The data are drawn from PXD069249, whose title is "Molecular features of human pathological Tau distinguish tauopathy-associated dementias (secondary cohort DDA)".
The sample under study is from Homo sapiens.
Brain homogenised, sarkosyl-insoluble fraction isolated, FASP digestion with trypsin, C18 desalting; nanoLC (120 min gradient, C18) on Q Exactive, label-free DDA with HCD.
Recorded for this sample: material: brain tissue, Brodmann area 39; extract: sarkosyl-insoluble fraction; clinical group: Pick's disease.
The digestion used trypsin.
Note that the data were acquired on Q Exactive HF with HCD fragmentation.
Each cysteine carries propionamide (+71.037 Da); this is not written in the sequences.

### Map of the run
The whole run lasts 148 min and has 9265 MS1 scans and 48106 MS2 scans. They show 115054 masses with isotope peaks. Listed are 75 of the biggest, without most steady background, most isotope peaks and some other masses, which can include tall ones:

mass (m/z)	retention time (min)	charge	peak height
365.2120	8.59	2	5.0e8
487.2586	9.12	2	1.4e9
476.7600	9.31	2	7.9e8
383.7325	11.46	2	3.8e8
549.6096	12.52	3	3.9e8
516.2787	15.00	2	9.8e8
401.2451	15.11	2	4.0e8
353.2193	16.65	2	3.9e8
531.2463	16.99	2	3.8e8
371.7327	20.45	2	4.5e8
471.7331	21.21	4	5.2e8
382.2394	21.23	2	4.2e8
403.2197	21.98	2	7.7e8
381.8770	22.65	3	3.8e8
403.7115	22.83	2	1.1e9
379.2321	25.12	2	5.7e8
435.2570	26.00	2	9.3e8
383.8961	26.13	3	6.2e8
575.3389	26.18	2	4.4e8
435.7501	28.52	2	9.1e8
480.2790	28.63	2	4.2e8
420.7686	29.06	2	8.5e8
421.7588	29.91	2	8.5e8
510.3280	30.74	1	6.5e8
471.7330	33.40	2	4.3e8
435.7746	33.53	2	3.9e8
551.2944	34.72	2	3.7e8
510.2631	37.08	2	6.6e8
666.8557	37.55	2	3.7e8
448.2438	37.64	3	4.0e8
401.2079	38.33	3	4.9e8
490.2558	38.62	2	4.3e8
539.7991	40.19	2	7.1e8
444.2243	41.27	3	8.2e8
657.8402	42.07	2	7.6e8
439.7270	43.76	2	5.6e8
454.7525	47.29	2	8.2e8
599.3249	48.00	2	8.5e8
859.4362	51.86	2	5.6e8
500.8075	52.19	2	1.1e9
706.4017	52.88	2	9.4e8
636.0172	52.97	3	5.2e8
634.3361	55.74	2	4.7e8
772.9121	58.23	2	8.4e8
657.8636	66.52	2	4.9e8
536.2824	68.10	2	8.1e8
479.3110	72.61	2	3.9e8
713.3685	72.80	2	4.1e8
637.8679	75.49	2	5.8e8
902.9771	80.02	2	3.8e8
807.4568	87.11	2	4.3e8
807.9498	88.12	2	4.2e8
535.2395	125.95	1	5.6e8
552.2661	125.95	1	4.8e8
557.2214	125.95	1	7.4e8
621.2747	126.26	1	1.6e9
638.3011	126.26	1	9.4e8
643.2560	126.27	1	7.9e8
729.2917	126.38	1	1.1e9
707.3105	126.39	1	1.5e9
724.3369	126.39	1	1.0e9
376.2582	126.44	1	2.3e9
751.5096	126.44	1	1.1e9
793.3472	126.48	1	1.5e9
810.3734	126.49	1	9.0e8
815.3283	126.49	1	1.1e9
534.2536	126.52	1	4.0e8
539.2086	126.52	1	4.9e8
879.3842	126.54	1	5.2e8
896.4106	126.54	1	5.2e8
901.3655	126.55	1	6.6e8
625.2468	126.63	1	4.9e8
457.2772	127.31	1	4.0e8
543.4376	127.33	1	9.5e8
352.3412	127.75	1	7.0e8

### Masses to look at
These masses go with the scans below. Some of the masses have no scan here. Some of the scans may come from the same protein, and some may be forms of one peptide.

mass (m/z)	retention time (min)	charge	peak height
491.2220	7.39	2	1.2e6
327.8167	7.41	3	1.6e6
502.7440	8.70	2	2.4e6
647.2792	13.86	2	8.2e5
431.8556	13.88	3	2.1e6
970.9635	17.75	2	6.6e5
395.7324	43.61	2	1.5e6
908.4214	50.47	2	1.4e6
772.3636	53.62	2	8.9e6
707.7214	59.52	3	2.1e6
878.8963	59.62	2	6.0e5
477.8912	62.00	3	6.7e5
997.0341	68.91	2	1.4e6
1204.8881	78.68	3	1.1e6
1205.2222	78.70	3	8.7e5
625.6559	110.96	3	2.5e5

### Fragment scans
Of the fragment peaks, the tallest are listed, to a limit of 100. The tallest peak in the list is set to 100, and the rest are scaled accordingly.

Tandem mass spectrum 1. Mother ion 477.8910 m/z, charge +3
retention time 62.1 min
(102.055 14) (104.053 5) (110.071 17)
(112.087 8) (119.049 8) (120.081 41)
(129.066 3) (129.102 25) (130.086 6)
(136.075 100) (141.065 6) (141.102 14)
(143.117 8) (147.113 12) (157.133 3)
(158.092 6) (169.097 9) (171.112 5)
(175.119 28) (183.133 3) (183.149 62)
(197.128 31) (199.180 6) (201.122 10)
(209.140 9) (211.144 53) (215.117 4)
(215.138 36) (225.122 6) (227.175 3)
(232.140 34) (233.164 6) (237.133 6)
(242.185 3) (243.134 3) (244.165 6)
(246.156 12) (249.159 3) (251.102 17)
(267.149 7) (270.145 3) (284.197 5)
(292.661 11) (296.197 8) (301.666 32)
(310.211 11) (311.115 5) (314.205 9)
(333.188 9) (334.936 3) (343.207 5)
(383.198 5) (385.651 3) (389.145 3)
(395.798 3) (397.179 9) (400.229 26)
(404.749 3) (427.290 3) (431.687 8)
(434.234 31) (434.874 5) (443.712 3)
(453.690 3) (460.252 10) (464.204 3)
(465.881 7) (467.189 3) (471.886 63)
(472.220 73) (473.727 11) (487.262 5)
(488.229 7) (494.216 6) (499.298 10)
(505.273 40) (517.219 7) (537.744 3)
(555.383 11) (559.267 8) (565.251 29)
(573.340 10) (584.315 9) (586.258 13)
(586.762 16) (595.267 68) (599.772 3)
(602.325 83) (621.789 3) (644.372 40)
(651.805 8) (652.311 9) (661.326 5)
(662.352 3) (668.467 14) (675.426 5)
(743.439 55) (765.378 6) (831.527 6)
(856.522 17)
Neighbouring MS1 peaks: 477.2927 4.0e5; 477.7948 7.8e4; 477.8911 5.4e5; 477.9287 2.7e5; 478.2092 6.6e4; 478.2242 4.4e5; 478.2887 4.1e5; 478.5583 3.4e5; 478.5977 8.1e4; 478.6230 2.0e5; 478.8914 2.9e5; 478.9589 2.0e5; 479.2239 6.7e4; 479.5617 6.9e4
Annotated peaks:
y1: 175.119
y2: 246.156
y3: 343.207
y4: 400.229
y5: 499.298
y6: 662.352
y11(2+): 595.267
y11(3+): 397.179
y12(2+): 651.805
y12(3+): 434.874
b2: 243.134
y1-NH3: 158.092
y4-NH3: 383.198
y11-H2O(2+): 586.258
y11-NH3(2+): 586.762
b2-H2O: 225.122
a1: 102.055
a2: 215.138
p-H2O(3+): 471.886
p-NH3(3+): 472.220
imm(R-NH3): 112.087
imm(F): 120.081
imm(Y): 136.075
y12(2+)+i: 652.311
Proposed sequence: ELGGEVFYVGPAR plus a calcium ion in place of two protons (+37.947 Da), site not determined (0.90)
Protein: Neurocan core protein (NCAN, O14594)

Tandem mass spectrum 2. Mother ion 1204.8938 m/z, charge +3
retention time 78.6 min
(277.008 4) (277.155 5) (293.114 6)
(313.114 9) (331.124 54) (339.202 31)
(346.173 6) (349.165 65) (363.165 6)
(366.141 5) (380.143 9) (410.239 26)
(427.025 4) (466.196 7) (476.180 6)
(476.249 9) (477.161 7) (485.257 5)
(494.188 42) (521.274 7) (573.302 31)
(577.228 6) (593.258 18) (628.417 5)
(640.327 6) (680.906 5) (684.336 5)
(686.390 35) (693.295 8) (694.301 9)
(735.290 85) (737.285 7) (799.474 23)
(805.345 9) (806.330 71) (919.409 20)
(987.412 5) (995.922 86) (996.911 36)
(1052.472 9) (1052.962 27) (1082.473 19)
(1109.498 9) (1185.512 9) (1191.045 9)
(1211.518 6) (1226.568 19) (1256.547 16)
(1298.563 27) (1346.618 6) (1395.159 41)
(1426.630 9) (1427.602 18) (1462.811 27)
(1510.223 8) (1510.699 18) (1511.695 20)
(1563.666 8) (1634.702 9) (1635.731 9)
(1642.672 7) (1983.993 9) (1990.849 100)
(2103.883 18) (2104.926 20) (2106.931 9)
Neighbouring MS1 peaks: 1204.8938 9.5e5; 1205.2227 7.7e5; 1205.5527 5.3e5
Annotated peaks:
y2: 349.165
y5: 735.290
y6: 806.330
y7: 919.409
y8: 1082.473
y9: 1211.518
y10: 1298.563
y11: 1426.630
y12: 1563.666
y13: 1634.702
y17: 1990.849
y17(2+): 995.922
y18(2+): 1052.472
y23(2+): 1346.618
y24(2+): 1395.159
y26(2+): 1510.223
b3: 331.124
b4: 494.188
b5: 593.258
b6: 694.301
y17-NH3(2+): 987.412
b3-H2O: 313.114
b4-H2O: 476.180
b4-NH3: 477.161
b7-H2O: 805.345
a4: 466.196
internal YI: 277.155
internal EY: 293.114
internal PIQ: 339.202
internal QAY: 363.165
internal SEY: 380.143
internal PIQA: 410.239
internal IQAY: 476.249
internal PIQAY: 573.302
internal PIQAYI: 686.390
Proposed sequence: NSEYVTEPIQAYIIPSGDAHQSEYIAPCDCR isolated at M+1 (0.99)
Protein: Xaa-Pro aminopeptidase 1 (XPNPEP1, Q9NQW7)

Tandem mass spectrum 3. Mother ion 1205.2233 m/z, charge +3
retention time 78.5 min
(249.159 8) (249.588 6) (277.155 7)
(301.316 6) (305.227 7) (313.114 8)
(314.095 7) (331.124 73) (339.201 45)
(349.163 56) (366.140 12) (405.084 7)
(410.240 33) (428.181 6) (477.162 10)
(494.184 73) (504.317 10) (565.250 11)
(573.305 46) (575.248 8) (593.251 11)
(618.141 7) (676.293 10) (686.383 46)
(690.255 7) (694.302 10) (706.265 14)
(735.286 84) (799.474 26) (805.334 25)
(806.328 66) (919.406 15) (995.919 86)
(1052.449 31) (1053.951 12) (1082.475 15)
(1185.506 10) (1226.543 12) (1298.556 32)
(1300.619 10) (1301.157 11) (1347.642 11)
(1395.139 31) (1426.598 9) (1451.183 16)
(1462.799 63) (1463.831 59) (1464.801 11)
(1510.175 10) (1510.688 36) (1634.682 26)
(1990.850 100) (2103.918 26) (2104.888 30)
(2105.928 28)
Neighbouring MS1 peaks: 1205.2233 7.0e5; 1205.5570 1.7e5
Annotated peaks:
y2: 349.163
y5: 735.286
y6: 806.328
y7: 919.406
y8: 1082.475
y10: 1298.556
y11: 1426.598
y13: 1634.682
y17: 1990.850
y17(2+): 995.919
y18: 2103.918
y18(2+): 1052.449
y24(2+): 1395.139
y26(2+): 1510.175
b3: 331.124
b4: 494.184
b5: 593.251
b6: 694.302
y25-NH3(2+): 1451.183
b3-H2O: 313.114
b3-NH3: 314.095
b4-NH3: 477.162
b5-H2O: 575.248
b6-H2O: 676.293
b7-H2O: 805.334
internal YI-CO: 249.159
internal YI: 277.155
internal PIQ: 339.201
internal PIQA: 410.240
internal PIQAYI: 686.383
y26(2+)+i: 1510.688
Proposed sequence: NSEYVTEPIQAYIIPSGDAHQSEYIAPCDCR isolated at M+2 (0.99)
Protein: Xaa-Pro aminopeptidase 1 (XPNPEP1, Q9NQW7)

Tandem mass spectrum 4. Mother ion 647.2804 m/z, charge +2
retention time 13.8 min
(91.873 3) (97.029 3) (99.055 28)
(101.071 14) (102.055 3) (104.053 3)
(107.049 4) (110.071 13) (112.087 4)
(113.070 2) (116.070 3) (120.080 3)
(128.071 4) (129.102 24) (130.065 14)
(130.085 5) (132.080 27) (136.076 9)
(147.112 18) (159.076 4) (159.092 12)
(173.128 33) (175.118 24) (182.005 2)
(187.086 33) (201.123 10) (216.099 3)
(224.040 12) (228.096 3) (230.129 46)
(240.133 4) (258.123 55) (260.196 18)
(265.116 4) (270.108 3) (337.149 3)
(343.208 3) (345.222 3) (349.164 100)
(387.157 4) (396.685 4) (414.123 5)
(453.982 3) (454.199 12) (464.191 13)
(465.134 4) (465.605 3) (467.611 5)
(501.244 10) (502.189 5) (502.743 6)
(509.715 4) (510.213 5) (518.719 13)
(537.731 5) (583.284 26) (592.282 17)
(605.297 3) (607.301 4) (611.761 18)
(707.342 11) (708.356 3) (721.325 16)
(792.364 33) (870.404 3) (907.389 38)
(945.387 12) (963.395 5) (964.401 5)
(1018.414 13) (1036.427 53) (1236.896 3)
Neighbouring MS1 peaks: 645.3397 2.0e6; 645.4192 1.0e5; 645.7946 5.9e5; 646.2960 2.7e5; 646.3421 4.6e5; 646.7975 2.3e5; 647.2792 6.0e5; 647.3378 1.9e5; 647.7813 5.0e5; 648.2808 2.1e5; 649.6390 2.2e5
Annotated peaks:
y1: 175.118
y2: 349.164
y3: 464.191
y4: 592.282
y5: 721.325
y6: 792.364
y6(2+): 396.685
y7: 907.389
y7(2+): 454.199
y8: 1036.427
y8(2+): 518.719
y9(2+): 611.761
b2: 258.123
b4: 502.189
b8: 945.387
y8-H2O: 1018.414
y8-H2O(2+): 509.715
a2: 230.129
imm(E): 102.055
imm(R-NH3): 112.087
imm(W): 159.092
y8-H2O(2+)+i: 510.213
Proposed sequence: AWEDAEKDCR (0.99)
Protein: Neurocan core protein (NCAN, O14594)

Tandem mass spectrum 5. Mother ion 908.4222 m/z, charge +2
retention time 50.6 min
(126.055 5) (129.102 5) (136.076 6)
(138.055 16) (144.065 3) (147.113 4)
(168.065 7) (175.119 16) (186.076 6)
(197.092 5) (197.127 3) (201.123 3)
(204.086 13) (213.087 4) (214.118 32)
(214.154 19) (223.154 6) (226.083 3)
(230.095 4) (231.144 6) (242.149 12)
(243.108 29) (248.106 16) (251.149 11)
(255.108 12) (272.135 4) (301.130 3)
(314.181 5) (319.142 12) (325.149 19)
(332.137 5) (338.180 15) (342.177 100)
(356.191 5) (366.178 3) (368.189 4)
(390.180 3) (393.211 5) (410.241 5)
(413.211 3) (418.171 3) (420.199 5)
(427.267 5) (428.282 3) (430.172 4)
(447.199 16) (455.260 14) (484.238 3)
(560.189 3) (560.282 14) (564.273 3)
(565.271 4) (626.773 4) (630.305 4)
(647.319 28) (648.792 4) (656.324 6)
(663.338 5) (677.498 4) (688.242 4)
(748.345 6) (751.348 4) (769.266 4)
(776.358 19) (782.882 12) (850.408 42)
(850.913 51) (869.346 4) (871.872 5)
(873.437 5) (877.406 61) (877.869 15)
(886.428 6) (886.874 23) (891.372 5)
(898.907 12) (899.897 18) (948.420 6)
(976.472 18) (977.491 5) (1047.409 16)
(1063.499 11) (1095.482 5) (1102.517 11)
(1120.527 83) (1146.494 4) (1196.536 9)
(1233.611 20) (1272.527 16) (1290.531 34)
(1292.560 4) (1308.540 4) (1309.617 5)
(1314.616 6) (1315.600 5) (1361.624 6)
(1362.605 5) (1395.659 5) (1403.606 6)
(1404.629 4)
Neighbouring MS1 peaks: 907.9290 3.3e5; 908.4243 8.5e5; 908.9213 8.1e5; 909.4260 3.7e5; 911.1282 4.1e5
Annotated peaks:
y1: 175.119
y3: 420.199
y6: 748.345
y8: 948.420
y9: 1095.482
y10: 1196.536
y11: 1309.617
y14(2+): 850.408
b2: 272.135
b12: 1395.659
y2-NH3: 332.137
b2-NH3: 255.108
b3-NH3: 418.171
b10-H2O: 1120.527
p-H2O(2+): 898.907
imm(Y): 136.076
y14(2+)+i: 850.913
Proposed sequence: DRYALTFAEAQEACR isolated at M+1 (0.90)
Protein: Neurocan core protein (NCAN, O14594)

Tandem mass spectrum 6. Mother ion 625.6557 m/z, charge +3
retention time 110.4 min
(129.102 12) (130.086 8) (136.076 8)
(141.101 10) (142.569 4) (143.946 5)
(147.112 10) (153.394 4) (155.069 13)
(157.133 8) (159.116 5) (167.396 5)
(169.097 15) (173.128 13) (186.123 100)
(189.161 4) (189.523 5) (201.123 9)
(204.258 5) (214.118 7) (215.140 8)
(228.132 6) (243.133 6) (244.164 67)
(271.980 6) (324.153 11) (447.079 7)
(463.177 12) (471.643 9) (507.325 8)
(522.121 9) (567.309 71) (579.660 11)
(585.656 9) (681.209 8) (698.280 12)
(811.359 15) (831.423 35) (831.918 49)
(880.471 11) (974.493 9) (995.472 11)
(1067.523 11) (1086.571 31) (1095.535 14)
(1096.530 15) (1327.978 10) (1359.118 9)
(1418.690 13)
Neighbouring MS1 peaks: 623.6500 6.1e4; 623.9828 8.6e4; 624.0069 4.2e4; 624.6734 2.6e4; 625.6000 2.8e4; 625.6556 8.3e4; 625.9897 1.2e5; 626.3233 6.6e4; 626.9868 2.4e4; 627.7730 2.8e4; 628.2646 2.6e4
Annotated peaks: no ion series assigned
Proposed sequence: no confident match

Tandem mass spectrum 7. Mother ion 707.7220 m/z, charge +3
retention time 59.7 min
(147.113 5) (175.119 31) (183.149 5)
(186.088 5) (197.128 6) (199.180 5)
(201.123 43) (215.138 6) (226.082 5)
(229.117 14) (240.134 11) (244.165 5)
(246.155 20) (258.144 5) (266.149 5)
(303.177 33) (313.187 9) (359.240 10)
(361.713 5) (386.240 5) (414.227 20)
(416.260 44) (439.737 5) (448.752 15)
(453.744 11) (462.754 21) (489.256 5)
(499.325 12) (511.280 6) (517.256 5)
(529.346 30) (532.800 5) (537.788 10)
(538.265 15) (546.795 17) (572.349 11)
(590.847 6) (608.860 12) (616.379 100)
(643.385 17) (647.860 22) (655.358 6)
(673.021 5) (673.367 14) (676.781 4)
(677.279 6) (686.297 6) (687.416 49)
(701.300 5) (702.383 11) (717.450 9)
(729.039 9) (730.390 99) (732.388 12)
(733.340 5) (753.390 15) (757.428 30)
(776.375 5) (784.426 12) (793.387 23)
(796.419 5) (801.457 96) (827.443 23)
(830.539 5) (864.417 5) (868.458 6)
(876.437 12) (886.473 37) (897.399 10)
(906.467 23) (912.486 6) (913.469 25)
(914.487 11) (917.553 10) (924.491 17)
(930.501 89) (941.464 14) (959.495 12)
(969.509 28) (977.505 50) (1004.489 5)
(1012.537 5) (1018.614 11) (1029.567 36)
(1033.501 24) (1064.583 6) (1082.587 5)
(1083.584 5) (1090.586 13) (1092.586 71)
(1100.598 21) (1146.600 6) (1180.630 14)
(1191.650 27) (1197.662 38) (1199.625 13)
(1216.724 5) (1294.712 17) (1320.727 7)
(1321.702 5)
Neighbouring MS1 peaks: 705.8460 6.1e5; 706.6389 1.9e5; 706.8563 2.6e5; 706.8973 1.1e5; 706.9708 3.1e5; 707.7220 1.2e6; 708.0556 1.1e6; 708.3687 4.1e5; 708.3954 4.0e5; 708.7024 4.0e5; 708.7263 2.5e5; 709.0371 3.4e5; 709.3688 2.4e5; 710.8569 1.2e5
Annotated peaks:
y1: 175.119
y2: 246.155
y3: 303.177
y4: 416.260
y5: 529.346
y6: 616.379
y7: 687.416
y8: 801.457
y9: 930.501
y10: 1029.567
y11: 1100.598
y12: 1197.662
y13: 1294.712
y13(2+): 647.860
y17(2+): 868.458
b4: 386.240
b5: 499.325
b6: 673.367
b7: 730.390
b8: 827.443
b8(2+): 414.227
b9: 924.491
b9(2+): 462.754
b10(2+): 511.280
b11: 1092.586
b11(2+): 546.795
b12: 1191.650
b15(2+): 753.390
y8-NH3: 784.426
y9-H2O: 912.486
y9-NH3: 913.469
y10-NH3: 1012.537
y11-H2O: 1082.587
y11-NH3: 1083.584
y12-NH3: 1180.630
b6-H2O: 655.358
b9-H2O(2+): 453.744
b11-H2O(2+): 537.788
internal NA: 186.088
internal TV: 201.123
internal VE: 229.117
internal GTV-H2O: 240.134
internal GTV: 258.144
internal PPA: 266.149
Proposed sequence: KGTVLCGPPPAVENASLIGAR (0.99)
Protein: Neurocan core protein (NCAN, O14594)

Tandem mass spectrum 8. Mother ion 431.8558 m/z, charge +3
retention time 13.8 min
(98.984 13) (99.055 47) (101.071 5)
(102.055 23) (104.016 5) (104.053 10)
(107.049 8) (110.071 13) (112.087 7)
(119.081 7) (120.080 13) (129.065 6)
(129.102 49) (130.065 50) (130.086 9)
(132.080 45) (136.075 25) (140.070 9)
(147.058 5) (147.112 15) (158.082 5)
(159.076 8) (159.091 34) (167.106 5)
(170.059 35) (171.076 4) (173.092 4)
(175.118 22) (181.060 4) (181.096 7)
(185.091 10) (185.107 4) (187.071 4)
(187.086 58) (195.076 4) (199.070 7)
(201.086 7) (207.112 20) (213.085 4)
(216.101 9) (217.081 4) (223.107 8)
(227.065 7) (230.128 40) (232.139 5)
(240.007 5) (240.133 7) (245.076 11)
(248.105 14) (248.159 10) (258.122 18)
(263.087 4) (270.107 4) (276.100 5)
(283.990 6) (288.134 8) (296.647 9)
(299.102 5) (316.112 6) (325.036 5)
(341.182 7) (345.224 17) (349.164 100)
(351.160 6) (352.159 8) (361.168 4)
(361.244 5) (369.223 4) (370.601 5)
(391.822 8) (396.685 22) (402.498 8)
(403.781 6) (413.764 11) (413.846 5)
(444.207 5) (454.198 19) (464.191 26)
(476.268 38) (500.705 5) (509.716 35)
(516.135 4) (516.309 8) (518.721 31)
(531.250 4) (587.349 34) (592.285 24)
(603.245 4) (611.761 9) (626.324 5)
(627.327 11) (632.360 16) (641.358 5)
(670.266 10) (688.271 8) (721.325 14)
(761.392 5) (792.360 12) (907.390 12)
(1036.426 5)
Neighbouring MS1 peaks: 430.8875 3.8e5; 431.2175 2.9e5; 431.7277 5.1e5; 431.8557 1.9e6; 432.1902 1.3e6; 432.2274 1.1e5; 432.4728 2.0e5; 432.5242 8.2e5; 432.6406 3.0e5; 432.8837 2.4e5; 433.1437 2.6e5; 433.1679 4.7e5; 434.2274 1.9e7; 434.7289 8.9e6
Same neutral mass as scan 4, at another charge and at about the same time. Shared peaks include that scan's y5, y6, y6(2+), y7, y7(2+), y8, y8(2+) and y9(2+).
Annotated peaks:
y1: 175.118
y2: 349.164
y3: 464.191
y4: 592.285
y4(2+): 296.647
y5: 721.325
y5(2+): 361.168
y6: 792.360
y6(2+): 396.685
y7: 907.390
y7(2+): 454.198
y8: 1036.426
y8(2+): 518.721
y9(2+): 611.761
b2: 258.122
y4-NH3(2+): 288.134
y5-H2O(2+): 352.159
y8-H2O(2+): 509.716
y9-NH3(2+): 603.245
a2: 230.128
internal EDA: 316.112
internal DAEK: 444.207
imm(E): 102.055
imm(R-NH3): 112.087
imm(W): 159.091
Proposed sequence: AWEDAEKDCR (0.99)
Protein: Neurocan core protein (NCAN, O14594)

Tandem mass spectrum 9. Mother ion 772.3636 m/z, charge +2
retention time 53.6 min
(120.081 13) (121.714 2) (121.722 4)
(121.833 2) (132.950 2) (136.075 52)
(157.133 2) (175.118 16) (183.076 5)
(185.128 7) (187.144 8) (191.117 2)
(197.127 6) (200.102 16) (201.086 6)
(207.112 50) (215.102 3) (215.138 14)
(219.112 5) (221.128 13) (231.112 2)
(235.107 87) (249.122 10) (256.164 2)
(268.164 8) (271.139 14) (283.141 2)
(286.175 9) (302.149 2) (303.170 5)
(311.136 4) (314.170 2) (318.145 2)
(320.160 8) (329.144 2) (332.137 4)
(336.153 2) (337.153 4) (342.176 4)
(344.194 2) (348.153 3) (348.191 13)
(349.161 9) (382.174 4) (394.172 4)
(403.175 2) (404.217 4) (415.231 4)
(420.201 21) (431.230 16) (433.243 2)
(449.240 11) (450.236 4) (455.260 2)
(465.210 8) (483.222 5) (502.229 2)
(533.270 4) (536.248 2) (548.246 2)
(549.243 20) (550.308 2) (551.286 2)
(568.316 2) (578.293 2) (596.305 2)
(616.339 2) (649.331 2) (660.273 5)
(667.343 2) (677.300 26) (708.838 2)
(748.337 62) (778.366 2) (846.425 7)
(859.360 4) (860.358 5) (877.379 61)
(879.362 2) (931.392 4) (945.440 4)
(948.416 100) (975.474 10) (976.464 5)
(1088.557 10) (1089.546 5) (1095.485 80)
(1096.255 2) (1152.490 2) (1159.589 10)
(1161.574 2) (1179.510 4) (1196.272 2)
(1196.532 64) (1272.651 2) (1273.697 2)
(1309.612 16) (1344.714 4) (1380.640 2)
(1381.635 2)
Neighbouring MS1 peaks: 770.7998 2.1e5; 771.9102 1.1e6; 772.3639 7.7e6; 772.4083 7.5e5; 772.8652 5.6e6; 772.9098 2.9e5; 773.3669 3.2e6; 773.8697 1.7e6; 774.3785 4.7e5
Annotated peaks:
y1: 175.118
y2: 349.161
y3: 420.201
y4: 549.243
y5: 677.300
y6: 748.337
y7: 877.379
y8: 948.416
y9: 1095.485
y9(2+): 548.246
y10: 1196.532
y11: 1309.612
y12: 1380.640
b2: 235.107
b3: 348.191
b4: 449.240
b5: 596.305
b6: 667.343
y2-NH3: 332.137
y3-NH3: 403.175
y5-NH3: 660.273
y7-NH3: 860.358
y8-NH3: 931.392
y10-NH3: 1179.510
b4-H2O: 431.230
b5-H2O: 578.293
b6-H2O: 649.331
b7-H2O: 778.366
a2: 207.112
internal AL-CO: 157.133
internal AE-H2O: 183.076
internal AL: 185.128
internal LT-CO: 187.144
internal FA-CO: 191.117
internal LT-H2O: 197.127
internal AQ: 200.102
internal AE: 201.086
internal LT: 215.138
internal FA: 219.112
internal TF-CO: 221.128
internal TF-H2O: 231.112
internal TF: 249.122
internal ALT-H2O: 268.164
internal ALT: 286.175
internal TFA-H2O: 302.149
internal EAQ-H2O: 311.136
internal TFA: 320.160
internal EAQ: 329.144
internal FAE: 348.153
internal ALTF: 433.243
imm(F): 120.081
imm(Y): 136.075
y12+i: 1381.635
Proposed sequence: YALTFAEAQEACR (0.99)
Protein: Neurocan core protein (NCAN, O14594)

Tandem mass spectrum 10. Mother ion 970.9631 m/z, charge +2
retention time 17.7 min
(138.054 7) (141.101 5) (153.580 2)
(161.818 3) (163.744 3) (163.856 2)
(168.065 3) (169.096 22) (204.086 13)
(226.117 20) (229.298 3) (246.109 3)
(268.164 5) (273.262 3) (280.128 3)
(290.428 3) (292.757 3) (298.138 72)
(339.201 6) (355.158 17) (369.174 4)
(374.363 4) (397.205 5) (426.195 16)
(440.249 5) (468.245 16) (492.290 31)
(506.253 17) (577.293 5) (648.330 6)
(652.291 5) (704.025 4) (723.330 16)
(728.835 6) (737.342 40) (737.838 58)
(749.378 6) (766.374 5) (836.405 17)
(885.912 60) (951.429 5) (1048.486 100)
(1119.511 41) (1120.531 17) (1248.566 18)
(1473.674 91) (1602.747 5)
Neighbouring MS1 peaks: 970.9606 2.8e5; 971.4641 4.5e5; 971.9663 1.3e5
Annotated peaks:
y6: 506.253
y7: 577.293
y8: 648.330
y9: 749.378
y10: 836.405
y11: 951.429
y12: 1048.486
y13: 1119.511
y14: 1248.566
y16: 1473.674
y16(2+): 737.342
y19(2+): 885.912
b3: 268.164
b4: 339.201
b5: 468.245
y16-NH3(2+): 728.835
a5: 440.249
internal AP-CO: 141.101
internal AP: 169.096
internal PQ: 226.117
internal SAS: 246.109
internal PAE-H2O: 280.128
internal PAE: 298.138
internal EPQ: 355.158
internal APAE: 369.174
internal AEPQ: 426.195
internal PAEPQE: 652.291
y16(2+)+i: 737.838
Proposed sequence: VAPAEPQEAPDSTAAGGSASK (0.99)
Protein: Triokinase/FMN cyclase (TKFC, Q3LXA3)

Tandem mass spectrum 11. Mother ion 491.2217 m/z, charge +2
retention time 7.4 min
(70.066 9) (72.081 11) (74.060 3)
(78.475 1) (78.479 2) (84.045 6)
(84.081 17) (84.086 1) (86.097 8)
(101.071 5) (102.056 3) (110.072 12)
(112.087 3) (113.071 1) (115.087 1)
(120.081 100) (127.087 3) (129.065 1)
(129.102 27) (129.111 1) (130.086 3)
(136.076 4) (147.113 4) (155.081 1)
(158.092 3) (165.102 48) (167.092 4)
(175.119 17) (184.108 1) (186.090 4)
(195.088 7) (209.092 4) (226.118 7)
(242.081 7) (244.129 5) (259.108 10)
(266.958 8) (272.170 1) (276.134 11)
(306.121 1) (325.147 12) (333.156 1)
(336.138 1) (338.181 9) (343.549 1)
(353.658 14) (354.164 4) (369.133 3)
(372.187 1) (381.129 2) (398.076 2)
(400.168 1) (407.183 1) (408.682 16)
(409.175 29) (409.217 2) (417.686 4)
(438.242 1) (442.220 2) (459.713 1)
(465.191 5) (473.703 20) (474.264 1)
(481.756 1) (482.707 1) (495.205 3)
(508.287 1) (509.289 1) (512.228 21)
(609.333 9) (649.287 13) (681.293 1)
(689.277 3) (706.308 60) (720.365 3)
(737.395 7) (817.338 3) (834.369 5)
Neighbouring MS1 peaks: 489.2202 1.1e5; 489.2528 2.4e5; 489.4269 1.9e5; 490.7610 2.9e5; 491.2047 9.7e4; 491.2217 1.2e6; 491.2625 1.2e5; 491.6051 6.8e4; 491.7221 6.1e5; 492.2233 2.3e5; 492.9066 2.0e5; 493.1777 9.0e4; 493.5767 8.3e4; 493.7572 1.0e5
Annotated peaks:
y1: 175.119
y2: 338.181
y3: 512.228
y4: 649.287
y4(2+): 325.147
y5: 706.308
y5(2+): 353.658
y6: 834.369
y6(2+): 417.686
b2: 276.134
b3: 333.156
y1-NH3: 158.092
y3-NH3: 495.205
y5-NH3: 689.277
y6-NH3: 817.338
y6-NH3(2+): 409.175
b2-NH3: 259.108
p-NH3(2+): 482.707
internal GH-CO: 167.092
internal GH: 195.088
internal GHC: 369.133
imm(Q-NH3): 84.045
imm(Q): 101.071
imm(H): 110.072
imm(R-NH3): 112.087
imm(F): 120.081
imm(Y): 136.076
Proposed sequence: FQGHCYR (0.99)
Protein: Neurocan core protein (NCAN, O14594) (or a close relative)

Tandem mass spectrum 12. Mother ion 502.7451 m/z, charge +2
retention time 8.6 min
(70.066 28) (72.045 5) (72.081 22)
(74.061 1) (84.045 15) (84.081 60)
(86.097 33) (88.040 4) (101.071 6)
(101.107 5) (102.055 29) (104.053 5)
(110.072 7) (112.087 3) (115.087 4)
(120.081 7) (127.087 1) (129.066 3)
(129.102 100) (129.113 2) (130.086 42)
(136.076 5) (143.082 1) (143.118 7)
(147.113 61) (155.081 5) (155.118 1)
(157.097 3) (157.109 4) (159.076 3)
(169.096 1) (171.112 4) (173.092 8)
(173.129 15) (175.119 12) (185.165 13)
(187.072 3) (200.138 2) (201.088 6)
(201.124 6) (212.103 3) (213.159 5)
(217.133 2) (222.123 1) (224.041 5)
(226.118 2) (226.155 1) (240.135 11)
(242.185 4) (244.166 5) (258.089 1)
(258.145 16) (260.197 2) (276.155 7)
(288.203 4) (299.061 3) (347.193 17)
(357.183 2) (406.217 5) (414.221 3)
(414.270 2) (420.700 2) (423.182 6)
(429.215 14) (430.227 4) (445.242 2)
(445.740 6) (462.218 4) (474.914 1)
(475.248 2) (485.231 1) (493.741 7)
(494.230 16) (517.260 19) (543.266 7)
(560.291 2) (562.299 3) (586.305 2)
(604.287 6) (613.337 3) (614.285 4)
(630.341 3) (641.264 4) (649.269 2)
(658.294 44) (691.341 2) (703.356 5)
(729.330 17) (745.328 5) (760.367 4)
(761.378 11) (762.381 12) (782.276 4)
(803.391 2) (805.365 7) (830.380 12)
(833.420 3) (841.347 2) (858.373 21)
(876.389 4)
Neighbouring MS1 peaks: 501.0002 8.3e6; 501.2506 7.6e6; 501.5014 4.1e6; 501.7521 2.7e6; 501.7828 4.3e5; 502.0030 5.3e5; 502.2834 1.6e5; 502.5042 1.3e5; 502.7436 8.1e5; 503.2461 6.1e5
Annotated peaks:
y1: 147.113
y2: 276.155
y3: 347.193
y4: 462.218
b3: 414.221
b4: 543.266
b5: 658.294
b6: 729.330
b7: 858.373
y1-H2O: 129.102
y1-NH3: 130.086
y2-H2O: 258.145
b5-NH3: 641.264
b7-NH3: 841.347
a1: 129.113
a7: 830.380
p-H2O(2+): 493.741
p-NH3(2+): 494.230
imm(E-H2O): 84.045
imm(K-NH3): 84.081
imm(D): 88.040
imm(K): 101.107
imm(E): 102.055
imm(R-NH3): 112.087
Proposed sequence: RAWEDAEK (0.99)
Protein: Neurocan core protein (NCAN, O14594)

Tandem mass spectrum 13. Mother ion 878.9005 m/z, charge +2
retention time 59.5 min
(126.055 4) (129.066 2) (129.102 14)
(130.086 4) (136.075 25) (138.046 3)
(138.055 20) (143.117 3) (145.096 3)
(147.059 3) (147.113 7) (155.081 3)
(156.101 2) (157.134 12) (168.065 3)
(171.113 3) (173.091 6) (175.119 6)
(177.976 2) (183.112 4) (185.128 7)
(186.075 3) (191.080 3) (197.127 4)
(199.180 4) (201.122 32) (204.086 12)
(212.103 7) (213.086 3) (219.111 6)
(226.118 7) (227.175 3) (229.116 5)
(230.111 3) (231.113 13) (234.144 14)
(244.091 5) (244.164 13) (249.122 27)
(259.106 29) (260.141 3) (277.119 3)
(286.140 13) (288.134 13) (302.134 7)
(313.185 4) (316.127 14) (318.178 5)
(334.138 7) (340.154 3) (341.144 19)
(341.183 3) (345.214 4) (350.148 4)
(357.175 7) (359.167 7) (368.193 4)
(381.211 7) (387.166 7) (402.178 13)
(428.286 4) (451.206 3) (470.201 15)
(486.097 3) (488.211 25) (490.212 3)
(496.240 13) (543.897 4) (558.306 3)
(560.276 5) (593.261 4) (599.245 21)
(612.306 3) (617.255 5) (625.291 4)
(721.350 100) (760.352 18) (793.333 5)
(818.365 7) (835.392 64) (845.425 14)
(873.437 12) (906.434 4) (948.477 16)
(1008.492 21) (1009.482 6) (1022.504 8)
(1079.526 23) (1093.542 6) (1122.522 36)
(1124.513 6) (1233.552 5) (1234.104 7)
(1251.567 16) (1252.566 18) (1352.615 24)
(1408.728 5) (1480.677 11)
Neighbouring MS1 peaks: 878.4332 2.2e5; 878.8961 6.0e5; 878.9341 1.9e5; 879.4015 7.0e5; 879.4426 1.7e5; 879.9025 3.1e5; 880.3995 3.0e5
Annotated peaks:
y1: 147.113
y2: 234.144
y3: 381.211
y4: 496.240
y6: 721.350
y7: 835.392
y8: 948.477
y9: 1122.522
y10: 1251.567
y11: 1352.615
y13: 1480.677
b2: 277.119
b3: 334.138
y1-H2O: 129.102
y1-NH3: 130.086
y7-NH3: 818.365
y10-H2O: 1233.552
b2-H2O: 259.106
b3-H2O: 316.127
b4-H2O: 387.166
b5-H2O: 488.211
b6-H2O: 617.255
a2: 249.122
internal GA: 129.066
internal AT-CO: 145.096
internal AT-H2O: 155.081
internal AT: 173.091
internal NP: 212.103
internal PQ: 226.118
internal GAT: 230.111
internal QD: 244.091
internal ATE: 302.134
internal PQD: 341.144
internal CIN: 402.178
y10+i: 1252.566
Proposed sequence: EFGATECINPQDFSK (0.99)
Protein: Alcohol dehydrogenase class-3 (ADH5, P11766)

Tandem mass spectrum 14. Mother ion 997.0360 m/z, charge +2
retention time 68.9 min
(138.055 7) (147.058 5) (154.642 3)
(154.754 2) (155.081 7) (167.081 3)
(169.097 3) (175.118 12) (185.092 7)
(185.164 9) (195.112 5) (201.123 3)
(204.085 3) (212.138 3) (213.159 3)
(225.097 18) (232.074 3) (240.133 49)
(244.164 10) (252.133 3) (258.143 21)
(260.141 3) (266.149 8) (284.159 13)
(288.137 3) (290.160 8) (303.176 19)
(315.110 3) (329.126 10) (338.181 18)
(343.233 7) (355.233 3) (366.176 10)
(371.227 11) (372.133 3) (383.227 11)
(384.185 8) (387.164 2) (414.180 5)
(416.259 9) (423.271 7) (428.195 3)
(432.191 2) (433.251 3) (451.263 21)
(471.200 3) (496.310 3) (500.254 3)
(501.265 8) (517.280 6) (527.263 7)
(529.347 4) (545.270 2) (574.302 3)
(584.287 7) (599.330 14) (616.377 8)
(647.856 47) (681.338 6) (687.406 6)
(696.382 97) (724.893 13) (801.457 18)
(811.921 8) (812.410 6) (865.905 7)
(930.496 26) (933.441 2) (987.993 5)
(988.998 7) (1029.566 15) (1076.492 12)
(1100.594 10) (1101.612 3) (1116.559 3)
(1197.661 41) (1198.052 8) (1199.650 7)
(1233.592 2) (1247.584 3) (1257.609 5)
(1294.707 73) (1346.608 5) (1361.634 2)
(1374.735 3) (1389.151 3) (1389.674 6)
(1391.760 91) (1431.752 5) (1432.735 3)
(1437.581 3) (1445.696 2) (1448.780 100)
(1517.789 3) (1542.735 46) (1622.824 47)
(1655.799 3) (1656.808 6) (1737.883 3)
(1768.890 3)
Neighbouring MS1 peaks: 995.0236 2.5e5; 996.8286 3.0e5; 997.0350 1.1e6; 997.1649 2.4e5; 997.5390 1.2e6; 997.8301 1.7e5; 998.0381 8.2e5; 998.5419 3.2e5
Compared with scan 7, this peptide measures about 128.09 Da lighter. Shared peaks include that scan's y7, y8, y9, y10, y11, y12, y13 and y13(2+). Shifted by that mass: that scan's b6 to 545.270 (b5 here).
Annotated peaks:
y1: 175.118
y3: 303.176
y4: 416.259
y5: 529.347
y6: 616.377
y7: 687.406
y8: 801.457
y9: 930.496
y10: 1029.566
y11: 1100.594
y12: 1197.661
y12(2+): 599.330
y13: 1294.707
y13(2+): 647.856
y14: 1391.760
y14(2+): 696.382
y15: 1448.780
y15(2+): 724.893
y16: 1622.824
y16(2+): 811.921
b3: 258.143
b4: 371.227
b5: 545.270
y14-NH3: 1374.735
y15-NH3: 1431.752
b3-H2O: 240.133
b5-H2O: 527.263
b6-H2O: 584.287
b7-H2O: 681.338
a4: 343.233
a5: 517.280
internal GP: 155.081
internal PA: 169.097
internal VL-CO: 185.164
internal PP: 195.112
internal TV: 201.123
internal VL: 213.159
internal CG: 232.074
internal GPP: 252.133
internal LC-CO: 260.141
internal PPA: 266.149
internal LC: 288.137
internal CGP: 329.126
internal LIGA: 355.233
Proposed sequence: GTVLCGPPPAVENASLIGAR (0.90)
Protein: Neurocan core protein (NCAN, O14594)

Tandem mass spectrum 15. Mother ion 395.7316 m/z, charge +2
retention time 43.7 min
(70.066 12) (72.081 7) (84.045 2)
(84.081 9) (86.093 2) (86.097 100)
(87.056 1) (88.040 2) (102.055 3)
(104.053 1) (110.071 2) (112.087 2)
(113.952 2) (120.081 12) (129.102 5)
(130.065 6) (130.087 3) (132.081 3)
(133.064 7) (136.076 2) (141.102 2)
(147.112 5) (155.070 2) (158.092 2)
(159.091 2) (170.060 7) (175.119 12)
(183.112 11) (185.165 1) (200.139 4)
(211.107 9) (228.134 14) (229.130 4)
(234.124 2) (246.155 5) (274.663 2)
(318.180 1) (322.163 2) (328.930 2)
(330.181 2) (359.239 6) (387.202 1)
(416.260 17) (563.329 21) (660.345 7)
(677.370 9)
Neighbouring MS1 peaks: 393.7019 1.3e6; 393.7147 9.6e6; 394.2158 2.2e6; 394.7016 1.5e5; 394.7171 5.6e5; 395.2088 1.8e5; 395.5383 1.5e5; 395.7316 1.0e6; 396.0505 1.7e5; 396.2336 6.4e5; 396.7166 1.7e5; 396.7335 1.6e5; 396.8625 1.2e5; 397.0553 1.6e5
Annotated peaks:
y1: 175.119
y2: 246.155
y3: 359.239
y4: 416.260
y5: 563.329
y6: 677.370
b2: 228.134
y1-NH3: 158.092
y2-NH3: 229.130
y6-NH3: 660.345
b2-NH3: 211.107
a2: 200.139
internal FGL: 318.180
imm(L/I): 86.097
imm(N): 87.056
imm(R-NH3): 112.087
imm(F): 120.081
Proposed sequence: LNFGLAR (0.99)
Protein: Triokinase/FMN cyclase (TKFC, Q3LXA3)

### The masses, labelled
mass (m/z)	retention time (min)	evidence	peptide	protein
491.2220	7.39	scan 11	FQGHCYR	NCAN (or a close relative)
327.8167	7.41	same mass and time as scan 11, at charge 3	FQGHCYR	NCAN (or a close relative)
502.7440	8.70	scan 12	RAWEDAEK	NCAN
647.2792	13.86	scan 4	AWEDAEKDCR	NCAN
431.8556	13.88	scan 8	AWEDAEKDCR	NCAN
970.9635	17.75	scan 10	VAPAEPQEAPDSTAAGGSASK	TKFC
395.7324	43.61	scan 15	LNFGLAR	TKFC
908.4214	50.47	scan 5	DRYALTFAEAQEACR isolated at M+1	NCAN
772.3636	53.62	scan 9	YALTFAEAQEACR	NCAN
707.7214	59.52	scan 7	KGTVLCGPPPAVENASLIGAR	NCAN
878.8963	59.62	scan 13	EFGATECINPQDFSK	ADH5
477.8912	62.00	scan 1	ELGGEVFYVGPAR + a calcium ion in place of two protons (+37.947 Da) (site open)	NCAN
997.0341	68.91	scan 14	GTVLCGPPPAVENASLIGAR	NCAN
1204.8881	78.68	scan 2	NSEYVTEPIQAYIIPSGDAHQSEYIAPCDCR isolated at M+1	XPNPEP1
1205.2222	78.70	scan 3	NSEYVTEPIQAYIIPSGDAHQSEYIAPCDCR isolated at M+2	XPNPEP1
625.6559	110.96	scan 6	unlabelled	-

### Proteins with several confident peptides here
- Scans 1, 4, 5, 7, 8, 9, 11, 12 and 14: 8 peptides of Neurocan core protein (NCAN, O14594). These scans cover residues 169-183, 257-269, 1095-1101, 1107-1117 and 1210-1230 of its 1321 residues. 1 of the peptides could also come from a close relative.
- Scans 10 and 15: 2 peptides of Triokinase/FMN cyclase (TKFC, Q3LXA3). These scans cover residues 116-122 and 352-372 of its 575 residues.